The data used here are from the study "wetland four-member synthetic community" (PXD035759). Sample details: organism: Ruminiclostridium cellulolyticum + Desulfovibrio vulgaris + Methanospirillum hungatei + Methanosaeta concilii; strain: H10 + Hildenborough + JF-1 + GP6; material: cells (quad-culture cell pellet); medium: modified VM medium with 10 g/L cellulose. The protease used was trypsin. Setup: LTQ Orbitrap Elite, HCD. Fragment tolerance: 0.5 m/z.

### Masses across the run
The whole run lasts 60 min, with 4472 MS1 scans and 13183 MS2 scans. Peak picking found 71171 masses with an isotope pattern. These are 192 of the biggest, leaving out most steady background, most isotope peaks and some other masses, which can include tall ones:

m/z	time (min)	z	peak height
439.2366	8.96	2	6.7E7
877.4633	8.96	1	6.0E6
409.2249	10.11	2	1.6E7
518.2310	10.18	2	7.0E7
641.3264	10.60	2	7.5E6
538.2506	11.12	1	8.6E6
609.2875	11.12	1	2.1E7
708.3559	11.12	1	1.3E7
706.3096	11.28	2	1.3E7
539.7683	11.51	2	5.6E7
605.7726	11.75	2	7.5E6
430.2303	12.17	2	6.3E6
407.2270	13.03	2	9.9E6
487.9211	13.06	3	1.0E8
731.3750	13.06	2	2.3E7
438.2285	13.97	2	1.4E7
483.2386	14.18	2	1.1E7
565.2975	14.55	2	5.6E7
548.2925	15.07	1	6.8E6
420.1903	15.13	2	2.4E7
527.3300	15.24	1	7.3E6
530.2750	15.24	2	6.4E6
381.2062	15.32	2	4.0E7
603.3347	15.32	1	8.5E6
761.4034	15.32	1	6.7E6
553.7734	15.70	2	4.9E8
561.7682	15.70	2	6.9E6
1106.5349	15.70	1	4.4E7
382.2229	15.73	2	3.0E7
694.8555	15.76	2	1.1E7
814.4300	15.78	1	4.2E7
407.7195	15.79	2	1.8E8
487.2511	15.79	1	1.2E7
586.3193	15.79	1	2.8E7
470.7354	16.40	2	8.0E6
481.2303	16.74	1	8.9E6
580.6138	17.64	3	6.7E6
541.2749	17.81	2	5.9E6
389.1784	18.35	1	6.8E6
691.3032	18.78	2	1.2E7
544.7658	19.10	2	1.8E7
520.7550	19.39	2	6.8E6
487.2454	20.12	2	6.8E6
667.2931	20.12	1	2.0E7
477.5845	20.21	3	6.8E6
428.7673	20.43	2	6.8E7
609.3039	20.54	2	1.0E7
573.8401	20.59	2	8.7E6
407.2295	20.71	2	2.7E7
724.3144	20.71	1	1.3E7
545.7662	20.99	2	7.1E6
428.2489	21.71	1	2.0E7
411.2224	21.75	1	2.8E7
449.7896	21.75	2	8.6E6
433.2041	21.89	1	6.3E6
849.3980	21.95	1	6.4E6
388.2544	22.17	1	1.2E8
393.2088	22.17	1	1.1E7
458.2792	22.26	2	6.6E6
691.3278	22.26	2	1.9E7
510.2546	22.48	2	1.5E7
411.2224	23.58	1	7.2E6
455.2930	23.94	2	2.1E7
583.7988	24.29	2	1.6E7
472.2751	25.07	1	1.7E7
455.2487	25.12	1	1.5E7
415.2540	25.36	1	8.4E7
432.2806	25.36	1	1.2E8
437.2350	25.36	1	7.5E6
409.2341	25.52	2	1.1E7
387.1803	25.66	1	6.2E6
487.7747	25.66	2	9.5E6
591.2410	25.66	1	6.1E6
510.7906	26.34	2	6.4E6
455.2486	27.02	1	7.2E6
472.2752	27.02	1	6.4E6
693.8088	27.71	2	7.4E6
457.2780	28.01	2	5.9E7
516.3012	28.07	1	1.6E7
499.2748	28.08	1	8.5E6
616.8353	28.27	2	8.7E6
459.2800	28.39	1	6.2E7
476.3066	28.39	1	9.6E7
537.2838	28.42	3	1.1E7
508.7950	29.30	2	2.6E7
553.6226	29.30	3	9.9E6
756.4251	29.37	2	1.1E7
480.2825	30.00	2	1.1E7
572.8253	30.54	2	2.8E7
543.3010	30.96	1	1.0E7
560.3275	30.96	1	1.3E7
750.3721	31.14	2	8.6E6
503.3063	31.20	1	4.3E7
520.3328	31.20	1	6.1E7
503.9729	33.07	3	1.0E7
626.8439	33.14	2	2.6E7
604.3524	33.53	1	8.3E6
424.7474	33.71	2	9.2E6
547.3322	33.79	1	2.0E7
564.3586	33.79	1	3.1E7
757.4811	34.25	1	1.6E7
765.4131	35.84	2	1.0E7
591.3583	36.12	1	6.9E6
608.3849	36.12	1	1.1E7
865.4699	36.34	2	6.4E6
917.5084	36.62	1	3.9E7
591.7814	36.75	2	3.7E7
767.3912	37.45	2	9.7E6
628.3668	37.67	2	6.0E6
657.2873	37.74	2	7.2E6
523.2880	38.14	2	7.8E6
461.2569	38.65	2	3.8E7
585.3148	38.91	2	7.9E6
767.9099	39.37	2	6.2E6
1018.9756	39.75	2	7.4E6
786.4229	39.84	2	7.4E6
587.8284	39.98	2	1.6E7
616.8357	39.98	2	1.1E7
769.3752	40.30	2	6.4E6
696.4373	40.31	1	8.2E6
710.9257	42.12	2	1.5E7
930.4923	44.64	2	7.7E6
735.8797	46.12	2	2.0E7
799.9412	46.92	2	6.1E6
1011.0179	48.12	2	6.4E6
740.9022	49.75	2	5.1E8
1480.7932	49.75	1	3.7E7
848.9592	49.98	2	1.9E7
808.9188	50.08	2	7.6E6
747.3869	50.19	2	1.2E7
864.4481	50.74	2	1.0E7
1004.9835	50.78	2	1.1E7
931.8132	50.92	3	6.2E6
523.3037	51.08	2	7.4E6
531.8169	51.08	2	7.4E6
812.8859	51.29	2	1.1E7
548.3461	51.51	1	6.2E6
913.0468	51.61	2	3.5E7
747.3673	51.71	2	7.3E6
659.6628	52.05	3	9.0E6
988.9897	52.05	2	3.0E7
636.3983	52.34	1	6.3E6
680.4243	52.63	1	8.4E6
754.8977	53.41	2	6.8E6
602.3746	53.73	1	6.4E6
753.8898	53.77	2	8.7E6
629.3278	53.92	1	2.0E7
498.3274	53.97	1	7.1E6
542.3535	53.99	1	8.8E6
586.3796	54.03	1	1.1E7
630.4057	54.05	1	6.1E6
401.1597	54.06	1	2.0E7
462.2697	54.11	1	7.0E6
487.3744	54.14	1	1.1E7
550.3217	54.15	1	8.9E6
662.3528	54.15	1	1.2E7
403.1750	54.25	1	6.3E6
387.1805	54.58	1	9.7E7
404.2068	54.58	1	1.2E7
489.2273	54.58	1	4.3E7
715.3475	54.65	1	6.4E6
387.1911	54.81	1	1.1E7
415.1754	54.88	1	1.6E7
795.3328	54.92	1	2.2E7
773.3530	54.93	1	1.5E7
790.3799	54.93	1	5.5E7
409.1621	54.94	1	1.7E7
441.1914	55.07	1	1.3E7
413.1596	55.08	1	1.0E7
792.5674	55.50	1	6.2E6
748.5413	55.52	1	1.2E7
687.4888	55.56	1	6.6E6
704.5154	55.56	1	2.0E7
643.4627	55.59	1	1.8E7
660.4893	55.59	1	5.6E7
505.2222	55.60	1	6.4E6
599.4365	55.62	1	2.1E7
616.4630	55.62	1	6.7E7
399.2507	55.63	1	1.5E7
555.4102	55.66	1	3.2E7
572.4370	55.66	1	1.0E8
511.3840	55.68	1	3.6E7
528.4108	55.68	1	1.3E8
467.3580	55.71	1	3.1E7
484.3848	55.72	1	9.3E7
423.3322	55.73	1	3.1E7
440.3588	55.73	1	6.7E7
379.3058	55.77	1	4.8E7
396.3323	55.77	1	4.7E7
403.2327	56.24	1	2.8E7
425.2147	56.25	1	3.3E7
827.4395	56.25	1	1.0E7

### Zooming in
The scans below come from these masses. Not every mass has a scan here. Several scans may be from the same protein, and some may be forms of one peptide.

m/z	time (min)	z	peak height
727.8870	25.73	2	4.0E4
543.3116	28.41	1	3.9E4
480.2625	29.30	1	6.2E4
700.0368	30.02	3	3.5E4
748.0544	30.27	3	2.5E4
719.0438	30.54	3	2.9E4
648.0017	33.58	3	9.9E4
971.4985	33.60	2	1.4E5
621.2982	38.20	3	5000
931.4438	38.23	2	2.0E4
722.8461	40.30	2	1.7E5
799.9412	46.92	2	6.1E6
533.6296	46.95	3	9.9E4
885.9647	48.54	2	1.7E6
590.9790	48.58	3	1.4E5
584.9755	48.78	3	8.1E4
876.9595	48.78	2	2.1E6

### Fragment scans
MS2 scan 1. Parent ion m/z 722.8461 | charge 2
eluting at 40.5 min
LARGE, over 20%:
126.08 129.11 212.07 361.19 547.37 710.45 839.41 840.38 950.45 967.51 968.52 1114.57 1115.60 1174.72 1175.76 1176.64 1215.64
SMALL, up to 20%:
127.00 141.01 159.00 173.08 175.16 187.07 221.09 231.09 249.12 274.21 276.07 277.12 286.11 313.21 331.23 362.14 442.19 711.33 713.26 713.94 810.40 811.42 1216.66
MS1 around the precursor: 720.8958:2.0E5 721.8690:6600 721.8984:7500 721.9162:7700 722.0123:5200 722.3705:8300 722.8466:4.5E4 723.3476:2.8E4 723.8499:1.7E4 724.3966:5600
What each peak is: 967.51 is y7; 1114.57 is y8; 839.41 is y6; 1215.64 is y9; 361.19 is y3; 710.45 is y5; 1115.60 is y8 13C; 968.52 is y7 13C; 840.38 is y6 13C; 547.37 is y4; 950.45 is y7-NH3; 212.07 is b3-H2O; 313.21 is b4-H2O; 175.16 is y1; 711.33 is y5 13C; 141.01 is b2-H2O; 274.21 is y2; 1216.66 is y9 13C; 331.23 is b4; 362.14 is y3 13C; 713.94 is precursor-H2O++
Peptide matches:
1. GTATFQQ(deam)YWSVR: very likely, 95%

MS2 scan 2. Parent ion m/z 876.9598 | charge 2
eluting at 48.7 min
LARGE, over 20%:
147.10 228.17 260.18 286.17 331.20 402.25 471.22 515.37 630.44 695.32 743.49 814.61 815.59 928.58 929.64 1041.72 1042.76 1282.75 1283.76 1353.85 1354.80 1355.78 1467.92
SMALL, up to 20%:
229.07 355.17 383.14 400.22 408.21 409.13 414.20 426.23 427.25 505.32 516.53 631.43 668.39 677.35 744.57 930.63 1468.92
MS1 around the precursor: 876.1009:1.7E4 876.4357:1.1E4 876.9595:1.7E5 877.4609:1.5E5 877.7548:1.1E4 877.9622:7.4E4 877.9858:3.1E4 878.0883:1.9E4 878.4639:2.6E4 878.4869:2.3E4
What each peak is: 928.58 is y9; 1282.75 is y13; 1283.76 is y13 13C; 402.25 is y4; 1353.85 is y14; 814.61 is y8; 929.64 is y9 13C; 331.20 is y3; 743.49 is y7; 630.44 is y6; 1041.72 is y10; 515.37 is y5; 286.17 is b3; 147.10 is y1; 260.18 is y2; 471.22 is b5; 815.59 is y8 13C; 1042.76 is y10 13C; 695.32 is b8-NH3; 1467.92 is y15; 400.22 is b4; 677.35 is y14++; 744.57 is y7 13C; 1468.92 is y15 13C; 631.43 is y6 13C; 668.39 is y14-H2O++; 383.14 is b4-NH3; 516.53 is y5 13C
Peptide matches:
1. GDLNAD(-h2o)GSINALDIAALK: toss-up, 60%
2. GDLNADGS(-h2o)INALDIAALK: long shot, 30%

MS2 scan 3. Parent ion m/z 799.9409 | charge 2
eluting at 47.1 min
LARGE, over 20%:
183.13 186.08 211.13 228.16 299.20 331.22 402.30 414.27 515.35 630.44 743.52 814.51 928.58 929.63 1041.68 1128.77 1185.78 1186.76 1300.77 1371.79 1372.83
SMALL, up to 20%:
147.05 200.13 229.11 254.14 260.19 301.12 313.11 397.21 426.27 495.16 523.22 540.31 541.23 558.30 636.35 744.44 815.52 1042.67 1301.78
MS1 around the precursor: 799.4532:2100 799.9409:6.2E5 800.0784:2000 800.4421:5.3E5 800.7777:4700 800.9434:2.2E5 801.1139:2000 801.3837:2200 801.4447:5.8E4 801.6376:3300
What each peak is: 228.16 is b2; 928.58 is y9; 1185.78 is y12; 1300.77 is y13; 1041.68 is y10; 402.30 is y4; 1371.79 is y14; 630.44 is y6; 929.63 is y9 13C; 743.52 is y7; 515.35 is y5; 331.22 is y3; 299.20 is b3; 814.51 is y8; 211.13 is b2-NH3; 1128.77 is y11; 1372.83 is y14 13C; 414.27 is b4; 1186.76 is y12 13C; 260.19 is y2; 1301.78 is y13 13C; 147.05 is y1; 541.23 is b6-NH3; 1042.67 is y10 13C; 397.21 is b4-NH3; 558.30 is b6; 540.31 is b6-H2O; 815.52 is y8 13C; 200.13 is a2; 744.44 is y7 13C
Peptide matches:
1. LNADGSINALDIAALK: near certain, 99%

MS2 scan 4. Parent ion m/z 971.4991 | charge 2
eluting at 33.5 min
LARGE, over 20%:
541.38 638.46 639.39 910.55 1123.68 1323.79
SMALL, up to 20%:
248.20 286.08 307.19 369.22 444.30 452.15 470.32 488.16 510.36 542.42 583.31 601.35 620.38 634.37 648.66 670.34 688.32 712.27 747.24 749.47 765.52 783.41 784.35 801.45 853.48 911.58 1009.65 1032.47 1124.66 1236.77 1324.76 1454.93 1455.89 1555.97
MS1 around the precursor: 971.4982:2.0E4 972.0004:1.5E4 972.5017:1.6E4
What each peak is: 638.46 is y6; 910.55 is y9; 639.39 is y6 13C; 1123.68 is y11; 541.38 is y5; 1323.79 is y13; 911.58 is y9 13C; 470.32 is b5-H2O; 1009.65 is y10; 1324.76 is y13 13C; 1124.66 is y11 13C; 444.30 is y4; 1454.93 is y14; 853.48 is y8; 620.38 is y6-H2O; 688.32 is b7-H2O; 1236.77 is y12; 749.47 is y7-NH3; 801.45 is b8-H2O; 542.42 is y5 13C; 248.20 is y2; 1032.47 is b10; 1455.89 is y14 13C; 488.16 is b5; 369.22 is b4-H2O; 286.08 is b3; 601.35 is b6-H2O; 1555.97 is y15
Peptide matches:
1. ADVTTMSINVGSQPPPVTK: near certain, 99%

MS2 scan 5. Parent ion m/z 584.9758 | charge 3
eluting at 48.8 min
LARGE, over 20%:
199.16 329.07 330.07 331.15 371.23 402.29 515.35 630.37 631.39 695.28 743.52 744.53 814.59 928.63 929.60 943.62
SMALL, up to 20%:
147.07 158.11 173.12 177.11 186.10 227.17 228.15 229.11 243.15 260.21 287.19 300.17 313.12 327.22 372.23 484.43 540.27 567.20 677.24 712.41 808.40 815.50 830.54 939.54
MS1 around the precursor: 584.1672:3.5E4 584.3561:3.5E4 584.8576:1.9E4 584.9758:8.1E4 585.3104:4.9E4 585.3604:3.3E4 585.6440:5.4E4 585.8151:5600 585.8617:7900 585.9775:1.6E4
Relative to scan 3, the neutral mass is about 154.04 Da heavier. The peaks in common include that scan's y2, y3, y4, y5, y6, y7, y8 and y9.
What each peak is: 630.37 is y6; 743.52 is y7; 631.39 is y6 13C; 928.63 is y9; 814.59 is y8; 331.15 is y3; 515.35 is y5; 744.53 is y7 13C; 402.29 is y4; 695.28 is b8-NH3; 929.60 is y9 13C; 260.21 is y2; 815.50 is y8 13C; 147.07 is y1; 677.24 is y14++; 173.12 is b2; 243.15 is y2-NH3; 540.27 is a6; 808.40 is b9-NH3; 939.54 is b10
Peptide matches:
1. GDLNAD(-h2o)GSINALDIAALK: toss-up, 55%
2. GDLNADGS(-h2o)INALDIAALK: long shot, 20%
3. GD(-h2o)LNADGSINALDIAALK: long shot, 5%

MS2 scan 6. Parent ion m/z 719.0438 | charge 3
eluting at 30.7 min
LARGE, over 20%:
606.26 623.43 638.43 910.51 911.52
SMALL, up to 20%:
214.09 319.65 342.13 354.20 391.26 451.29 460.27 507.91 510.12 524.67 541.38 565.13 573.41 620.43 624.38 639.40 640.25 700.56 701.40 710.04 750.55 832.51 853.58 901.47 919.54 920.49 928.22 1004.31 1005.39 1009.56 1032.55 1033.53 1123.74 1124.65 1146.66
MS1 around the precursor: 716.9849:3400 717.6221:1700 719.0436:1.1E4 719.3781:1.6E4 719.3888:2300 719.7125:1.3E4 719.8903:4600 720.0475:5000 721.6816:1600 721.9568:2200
Relative to scan 4, the neutral mass is about 213.13 Da heavier. The peaks in common include that scan's y5, y6, y8, y9, y10 and y11. Moved by the same mass: scan 4's b5 to 701.40 (b7 here).
What each peak is: 638.43 is y6; 910.51 is y9; 623.43 is b12++; 911.52 is y9 13C; 541.38 is y5; 507.91 is b10-H2O++; 701.40 is b7; 639.40 is y6 13C; 919.54 is b9; 1146.66 is b11; 1032.55 is b10; 1009.56 is y10; 832.51 is b8; 750.55 is b15-H2O++; 853.58 is y8; 920.49 is b9 13C; 901.47 is b9-H2O; 1123.74 is y11; 460.27 is b9++; 214.09 is b2; 319.65 is y6++; 1033.53 is b10 13C; 620.43 is y6-H2O; 1124.65 is y11 13C
Peptide matches:
1. GRADVTTMSINVGSQPPPVTK: near certain, 99%

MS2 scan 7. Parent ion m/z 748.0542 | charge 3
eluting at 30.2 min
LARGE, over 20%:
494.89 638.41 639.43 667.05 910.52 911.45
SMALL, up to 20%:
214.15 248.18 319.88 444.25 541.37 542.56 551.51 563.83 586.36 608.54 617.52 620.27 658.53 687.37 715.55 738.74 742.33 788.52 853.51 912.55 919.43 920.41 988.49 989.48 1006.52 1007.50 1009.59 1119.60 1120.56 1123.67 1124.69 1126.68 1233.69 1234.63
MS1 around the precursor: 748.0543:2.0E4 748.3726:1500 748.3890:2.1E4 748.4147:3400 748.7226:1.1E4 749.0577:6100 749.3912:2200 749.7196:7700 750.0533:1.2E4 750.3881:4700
Compared with scan 6, the neutral mass is about 87.03 Da heavier. Recurring here: that scan's y5, y6, y6++, y8, y9, y10 and y11. Shifted by that mass: scan 6's b7 to 788.52 (b8 here), b8 to 919.43 (b9 here), b9 to 1006.52 (b10 here), b10 to 1119.60 (b11 here), b11 to 1233.69 (b12 here).
What each peak is: 638.41 is y6; 910.52 is y9; 667.05 is b13++; 639.43 is y6 13C; 494.89 is b10-H2O++; 911.45 is y9 13C; 1006.52 is b10; 617.52 is b12++; 1119.60 is b11; 919.43 is b9; 1123.67 is y11; 1233.69 is b12; 988.49 is b10-H2O; 541.37 is y5; 551.51 is b11-H2O++; 1009.59 is y10; 742.33 is precursor-H2O+++; 687.37 is b7; 788.52 is b8; 1124.69 is y11 13C; 586.36 is b6; 920.41 is b9 13C; 444.25 is y4; 608.54 is b12-H2O++; 248.18 is y2; 1234.63 is b12 13C; 620.27 is y6-H2O; 1120.56 is b11 13C; 853.51 is y8; 319.88 is y6++; 738.74 is b15++; 1007.50 is b10 13C
Peptide matches:
1. SGRADVTTMSINVGSQPPPVTK: near certain, 99%

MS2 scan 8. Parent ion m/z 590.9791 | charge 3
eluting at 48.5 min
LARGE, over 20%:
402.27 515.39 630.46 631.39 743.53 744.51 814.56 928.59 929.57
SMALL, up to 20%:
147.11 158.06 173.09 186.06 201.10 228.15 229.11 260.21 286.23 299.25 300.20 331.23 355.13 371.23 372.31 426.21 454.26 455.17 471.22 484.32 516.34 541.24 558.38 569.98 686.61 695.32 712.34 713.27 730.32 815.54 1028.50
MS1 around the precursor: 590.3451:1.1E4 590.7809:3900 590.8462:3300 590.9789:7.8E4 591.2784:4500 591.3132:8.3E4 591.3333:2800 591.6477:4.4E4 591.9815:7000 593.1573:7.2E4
Relative to scan 3, the neutral mass is about 172.05 Da heavier. Shared peaks include scan 3's y2, y3, y4, y5, y6, y7, y8 and y9. Moved by the same mass: that scan's b3 to 471.22 (b5 here), b6 to 730.32 (b8 here).
What each peak is: 630.46 is y6; 743.53 is y7; 928.59 is y9; 814.56 is y8; 631.39 is y6 13C; 515.39 is y5; 744.51 is y7 13C; 402.27 is y4; 929.57 is y9 13C; 471.22 is b5; 815.54 is y8 13C; 260.21 is y2; 331.23 is y3; 713.27 is b8-NH3; 454.26 is b5-NH3; 173.09 is b2; 147.11 is y1; 730.32 is b8; 516.34 is y5 13C; 1028.50 is b11; 686.61 is y14++; 286.23 is b3
Peptide matches:
1. GDLNADGSINALDIAALK: near certain, 99%

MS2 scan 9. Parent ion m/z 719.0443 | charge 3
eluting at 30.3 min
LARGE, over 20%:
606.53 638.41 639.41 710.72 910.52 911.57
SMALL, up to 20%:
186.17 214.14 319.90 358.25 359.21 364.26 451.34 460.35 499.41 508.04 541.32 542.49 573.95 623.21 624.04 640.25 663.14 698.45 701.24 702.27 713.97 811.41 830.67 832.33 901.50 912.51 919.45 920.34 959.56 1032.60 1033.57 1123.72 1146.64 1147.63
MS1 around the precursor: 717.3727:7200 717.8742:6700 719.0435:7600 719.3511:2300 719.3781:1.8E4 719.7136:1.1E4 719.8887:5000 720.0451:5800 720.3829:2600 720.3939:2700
Same precursor as scan 6 and at about the same time. Shared peaks include that scan's b10, b11, b12++, y5, y6, y6++, y9 and y11.
What each peak is: 638.41 is y6; 910.52 is y9; 639.41 is y6 13C; 911.57 is y9 13C; 1146.64 is b11; 701.24 is b7; 919.45 is b9; 573.95 is b11++; 541.32 is y5; 832.33 is b8; 901.50 is b9-H2O; 1032.60 is b10; 1147.63 is b11 13C; 214.14 is b2; 499.41 is b5; 920.34 is b9 13C; 186.17 is a2; 460.35 is b9++; 1033.57 is b10 13C; 1123.72 is y11; 319.90 is y6++; 623.21 is b12++
Peptide matches:
1. GRADVTTMSINVGSQPPPVTK: near certain, 99%

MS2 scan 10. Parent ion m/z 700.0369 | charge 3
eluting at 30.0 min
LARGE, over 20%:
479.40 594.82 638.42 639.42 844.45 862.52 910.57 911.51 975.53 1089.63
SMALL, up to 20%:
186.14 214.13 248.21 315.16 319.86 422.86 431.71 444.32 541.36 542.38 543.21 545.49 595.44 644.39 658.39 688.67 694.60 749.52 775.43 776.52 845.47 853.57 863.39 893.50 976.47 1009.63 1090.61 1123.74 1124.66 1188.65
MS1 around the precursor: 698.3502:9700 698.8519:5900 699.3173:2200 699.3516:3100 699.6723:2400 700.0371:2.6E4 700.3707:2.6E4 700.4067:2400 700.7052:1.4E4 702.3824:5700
Against scan 6, this peptide measures about 57.02 Da lighter. Recurring here: scan 6's y5, y6, y6++, y8, y9, y10 and y11. Shifted by that mass, divided by the ion's charge: that scan's b7 to 644.39 (b6 here), b8 to 775.43 (b7 here), b9 to 862.52 (b8 here), b9++ to 431.71 (b8++ here), b10 to 975.53 (b9 here).
What each peak is: 638.42 is y6; 910.57 is y9; 639.42 is y6 13C; 1089.63 is b10; 862.52 is b8; 975.53 is b9; 844.45 is b8-H2O; 594.82 is b11++; 911.51 is y9 13C; 541.36 is y5; 775.43 is b7; 1090.61 is b10 13C; 644.39 is b6; 319.86 is y6++; 863.39 is b8 13C; 853.57 is y8; 749.52 is y7-NH3; 444.32 is y4; 543.21 is b5; 545.49 is b10++; 1009.63 is y10; 1123.74 is y11; 431.71 is b8++; 776.52 is b7 13C; 542.38 is y5 13C; 248.21 is y2; 893.50 is y9-NH3; 1188.65 is b11; 315.16 is a3; 1124.66 is y11 13C
Peptide matches:
1. RADVTTMSINVGSQPPPVTK: near certain, 99%

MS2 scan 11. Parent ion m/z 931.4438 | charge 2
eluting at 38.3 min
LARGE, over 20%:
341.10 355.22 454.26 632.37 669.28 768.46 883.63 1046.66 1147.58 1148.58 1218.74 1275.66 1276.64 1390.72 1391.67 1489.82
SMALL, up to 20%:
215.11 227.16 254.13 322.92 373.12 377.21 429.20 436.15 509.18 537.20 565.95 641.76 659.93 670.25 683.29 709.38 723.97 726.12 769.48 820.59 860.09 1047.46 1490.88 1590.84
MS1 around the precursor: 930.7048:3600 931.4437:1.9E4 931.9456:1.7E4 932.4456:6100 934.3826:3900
What each peak is: 1390.72 is y12; 1275.66 is y11; 1147.58 is y9; 1391.67 is y12 13C; 768.46 is y6; 355.22 is b4-H2O; 1046.66 is y8; 1489.82 is y13; 1218.74 is y10; 883.63 is y7; 669.28 is y5; 1148.58 is y9 13C; 1276.64 is y11 13C; 454.26 is b5-H2O; 373.12 is b4; 1590.84 is y14; 1047.46 is y8 13C; 254.13 is b3-H2O; 377.21 is y3; 1490.88 is y13 13C; 769.48 is y6 13C
Peptide matches:
1. GTITVDGATYDVYETTR: near certain, 99%

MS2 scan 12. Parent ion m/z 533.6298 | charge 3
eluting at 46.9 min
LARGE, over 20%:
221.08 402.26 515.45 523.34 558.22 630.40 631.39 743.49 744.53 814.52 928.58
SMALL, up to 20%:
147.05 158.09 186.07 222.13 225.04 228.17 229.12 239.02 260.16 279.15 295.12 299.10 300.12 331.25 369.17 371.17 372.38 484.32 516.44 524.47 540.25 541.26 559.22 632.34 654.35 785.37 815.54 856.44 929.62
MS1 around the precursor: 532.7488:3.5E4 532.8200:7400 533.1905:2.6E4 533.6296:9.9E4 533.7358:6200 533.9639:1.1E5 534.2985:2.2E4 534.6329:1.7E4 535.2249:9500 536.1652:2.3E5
Same neutral mass as scan 3, in a different charge state and at about the same time. Shared peaks include scan 3's y2, y3, y4, y5, y6, y7, y8 and y9.
What each peak is: 630.40 is y6; 743.49 is y7; 631.39 is y6 13C; 515.45 is y5; 814.52 is y8; 558.22 is b6; 928.58 is y9; 402.26 is y4; 228.17 is b2; 260.16 is y2; 540.25 is b6-H2O; 331.25 is y3; 815.54 is y8 13C; 929.62 is y9 13C; 299.10 is b3; 654.35 is b7-NH3; 785.37 is b8; 856.44 is b9; 516.44 is y5 13C; 147.05 is y1; 559.22 is b6 13C
Peptide matches:
1. LNADGSINALDIAALK: near certain, 99%

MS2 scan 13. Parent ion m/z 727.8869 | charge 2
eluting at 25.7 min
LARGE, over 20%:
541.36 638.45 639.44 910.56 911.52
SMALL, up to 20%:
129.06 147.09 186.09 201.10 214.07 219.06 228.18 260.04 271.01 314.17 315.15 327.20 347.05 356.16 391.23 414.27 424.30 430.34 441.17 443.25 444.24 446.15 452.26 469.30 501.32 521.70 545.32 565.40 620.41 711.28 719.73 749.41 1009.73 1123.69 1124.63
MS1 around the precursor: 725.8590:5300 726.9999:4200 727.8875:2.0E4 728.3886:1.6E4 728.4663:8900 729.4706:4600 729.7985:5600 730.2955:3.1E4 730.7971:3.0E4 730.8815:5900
Against scan 4, the neutral mass is about 487.22 Da lighter. The peaks in common include that scan's y4, y5, y6, y9, y10 and y11. Shifted by that mass: that scan's b10 to 545.32 (b5 here).
What each peak is: 638.45 is y6; 910.56 is y9; 541.36 is y5; 639.44 is y6 13C; 911.52 is y9 13C; 314.17 is b3-H2O; 1123.69 is y11; 444.24 is y4; 1009.73 is y10; 201.10 is b2-H2O; 219.06 is b2; 545.32 is b5; 446.15 is b4; 147.09 is y1; 129.06 is y1-H2O; 749.41 is y7-NH3; 1124.63 is y11 13C; 620.41 is y6-H2O
Peptide matches:
1. MSINVGSQPPPVTK: near certain, 99%

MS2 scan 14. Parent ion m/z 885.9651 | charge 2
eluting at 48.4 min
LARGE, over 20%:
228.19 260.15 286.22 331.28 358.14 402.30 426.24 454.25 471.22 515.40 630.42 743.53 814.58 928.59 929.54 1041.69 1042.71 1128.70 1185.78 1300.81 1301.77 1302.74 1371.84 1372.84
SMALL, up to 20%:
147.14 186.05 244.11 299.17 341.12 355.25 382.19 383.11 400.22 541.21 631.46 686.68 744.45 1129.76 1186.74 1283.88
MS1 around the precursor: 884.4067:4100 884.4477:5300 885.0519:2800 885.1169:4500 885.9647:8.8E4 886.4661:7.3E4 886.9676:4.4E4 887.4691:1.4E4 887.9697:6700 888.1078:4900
The same neutral mass as scan 8, at another charge and at about the same time. Recurring here: that scan's y3, y4, y5, y6, y7, y8, y9 and y14++.
What each peak is: 1300.81 is y13; 1301.77 is y13 13C; 928.59 is y9; 402.30 is y4; 1371.84 is y14; 1128.70 is y11; 1041.69 is y10; 471.22 is b5; 1372.84 is y14 13C; 630.42 is y6; 929.54 is y9 13C; 515.40 is y5; 814.58 is y8; 454.25 is b5-NH3; 1042.71 is y10 13C; 331.28 is y3; 286.22 is b3; 743.53 is y7; 1185.78 is y12; 260.15 is y2; 1186.74 is y12 13C; 1129.76 is y11 13C; 400.22 is b4; 147.14 is y1; 686.68 is y14++; 631.46 is y6 13C; 383.11 is b4-NH3; 744.45 is y7 13C; 382.19 is b4-H2O
Peptide matches:
1. GDLNADGSINALDIAALK: near certain, 99%

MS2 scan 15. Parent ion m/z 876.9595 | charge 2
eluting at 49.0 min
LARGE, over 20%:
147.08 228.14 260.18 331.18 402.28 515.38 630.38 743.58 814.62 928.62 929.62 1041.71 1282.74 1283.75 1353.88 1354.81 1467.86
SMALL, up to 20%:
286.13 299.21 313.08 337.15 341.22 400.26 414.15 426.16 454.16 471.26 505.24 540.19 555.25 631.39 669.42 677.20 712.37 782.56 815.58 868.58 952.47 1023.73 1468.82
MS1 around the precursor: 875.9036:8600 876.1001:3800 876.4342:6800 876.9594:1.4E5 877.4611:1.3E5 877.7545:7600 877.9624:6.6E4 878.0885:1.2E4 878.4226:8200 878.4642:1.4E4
Against scan 8, the neutral mass is about 18.01 Da lighter. Shared peaks include scan 8's y2, y3, y4, y5, y6, y7, y8 and y9. Moved by the same mass: that scan's b8 to 712.37.
What each peak is: 928.62 is y9; 1282.74 is y13; 1353.88 is y14; 630.38 is y6; 402.28 is y4; 743.58 is y7; 331.18 is y3; 814.62 is y8; 1283.75 is y13 13C; 1041.71 is y10; 515.38 is y5; 147.08 is y1; 929.62 is y9 13C; 260.18 is y2; 1467.86 is y15; 1354.81 is y14 13C; 286.13 is b3; 471.26 is b5; 1468.82 is y15 13C; 400.26 is b4; 1023.73 is y10-H2O; 454.16 is b5-NH3; 815.58 is y8 13C; 631.39 is y6 13C; 540.19 is a6; 712.37 is b8
Peptide matches:
1. GDLNAD(-h2o)GSINALDIAALK: toss-up, 60%
2. GDLNADGS(-h2o)INALDIAALK: long shot, 25%

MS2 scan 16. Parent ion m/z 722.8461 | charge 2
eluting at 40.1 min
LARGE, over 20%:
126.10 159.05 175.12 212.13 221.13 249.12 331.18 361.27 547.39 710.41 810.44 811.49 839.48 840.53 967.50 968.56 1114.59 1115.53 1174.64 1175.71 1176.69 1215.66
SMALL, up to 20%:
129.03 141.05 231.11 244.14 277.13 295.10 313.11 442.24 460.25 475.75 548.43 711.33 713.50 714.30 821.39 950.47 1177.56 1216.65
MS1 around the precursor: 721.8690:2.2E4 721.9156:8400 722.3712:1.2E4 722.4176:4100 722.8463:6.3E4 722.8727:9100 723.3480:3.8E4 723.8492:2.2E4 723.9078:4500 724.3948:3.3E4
Same precursor as scan 1 and at about the same time. The peaks in common include that scan's y1, y3, y4, y5, y6, y7, y8 and y9.
What each peak is: 967.50 is y7; 1114.59 is y8; 839.48 is y6; 710.41 is y5; 1215.66 is y9; 1115.53 is y8 13C; 968.56 is y7 13C; 212.13 is b3-H2O; 840.53 is y6 13C; 361.27 is y3; 175.12 is y1; 547.39 is y4; 331.18 is b4; 460.25 is b5-H2O; 141.05 is b2-H2O; 1216.65 is y9 13C; 821.39 is y6-H2O; 950.47 is y7-NH3; 711.33 is y5 13C; 313.11 is b4-H2O
Peptide matches:
1. GTATFQQ(deam)YWSVR: very likely, 95%

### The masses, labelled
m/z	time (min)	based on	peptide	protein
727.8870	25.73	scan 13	MSINVGSQPPPVTK	Endo-1,4-beta-xylanase (B8I7X1)
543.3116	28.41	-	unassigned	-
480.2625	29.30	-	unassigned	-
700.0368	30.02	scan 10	RADVTTMSINVGSQPPPVTK	Endo-1,4-beta-xylanase (B8I7X1)
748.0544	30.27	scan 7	SGRADVTTMSINVGSQPPPVTK	Endo-1,4-beta-xylanase (B8I7X1)
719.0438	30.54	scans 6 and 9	GRADVTTMSINVGSQPPPVTK	Endo-1,4-beta-xylanase (B8I7X1)
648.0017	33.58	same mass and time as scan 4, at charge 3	ADVTTMSINVGSQPPPVTK	Endo-1,4-beta-xylanase (B8I7X1)
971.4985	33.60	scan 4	ADVTTMSINVGSQPPPVTK	Endo-1,4-beta-xylanase (B8I7X1)
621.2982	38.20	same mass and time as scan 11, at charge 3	GTITVDGATYDVYETTR	Endo-1,4-beta-xylanase (B8I7X1)
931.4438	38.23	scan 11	GTITVDGATYDVYETTR	Endo-1,4-beta-xylanase (B8I7X1)
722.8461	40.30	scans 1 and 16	GTATFQQ(deam)YWSVR	Endo-1,4-beta-xylanase (B8I7X1)
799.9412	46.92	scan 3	LNADGSINALDIAALK	Endo-1,4-beta-xylanase (B8I7X1)
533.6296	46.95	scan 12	LNADGSINALDIAALK	Endo-1,4-beta-xylanase (B8I7X1)
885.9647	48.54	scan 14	GDLNADGSINALDIAALK	Endo-1,4-beta-xylanase (B8I7X1)
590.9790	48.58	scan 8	GDLNADGSINALDIAALK	Endo-1,4-beta-xylanase (B8I7X1)
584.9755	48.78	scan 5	GDLNAD(-h2o)GSINALDIAALK (site uncertain)	Endo-1,4-beta-xylanase (B8I7X1)
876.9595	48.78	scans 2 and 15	GDLNAD(-h2o)GSINALDIAALK (site uncertain)	Endo-1,4-beta-xylanase (B8I7X1)

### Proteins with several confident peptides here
- Scans 1, 2, 3, 4, 5, 6, 7, 8, 9, 10, 11, 12, 13, 14, 15 and 16: 9 peptides of Endo-1,4-beta-xylanase (Ccel_0750, B8I7X1). These scans cover residues 139-155, 163-174 and 215-254 of its 298 residues.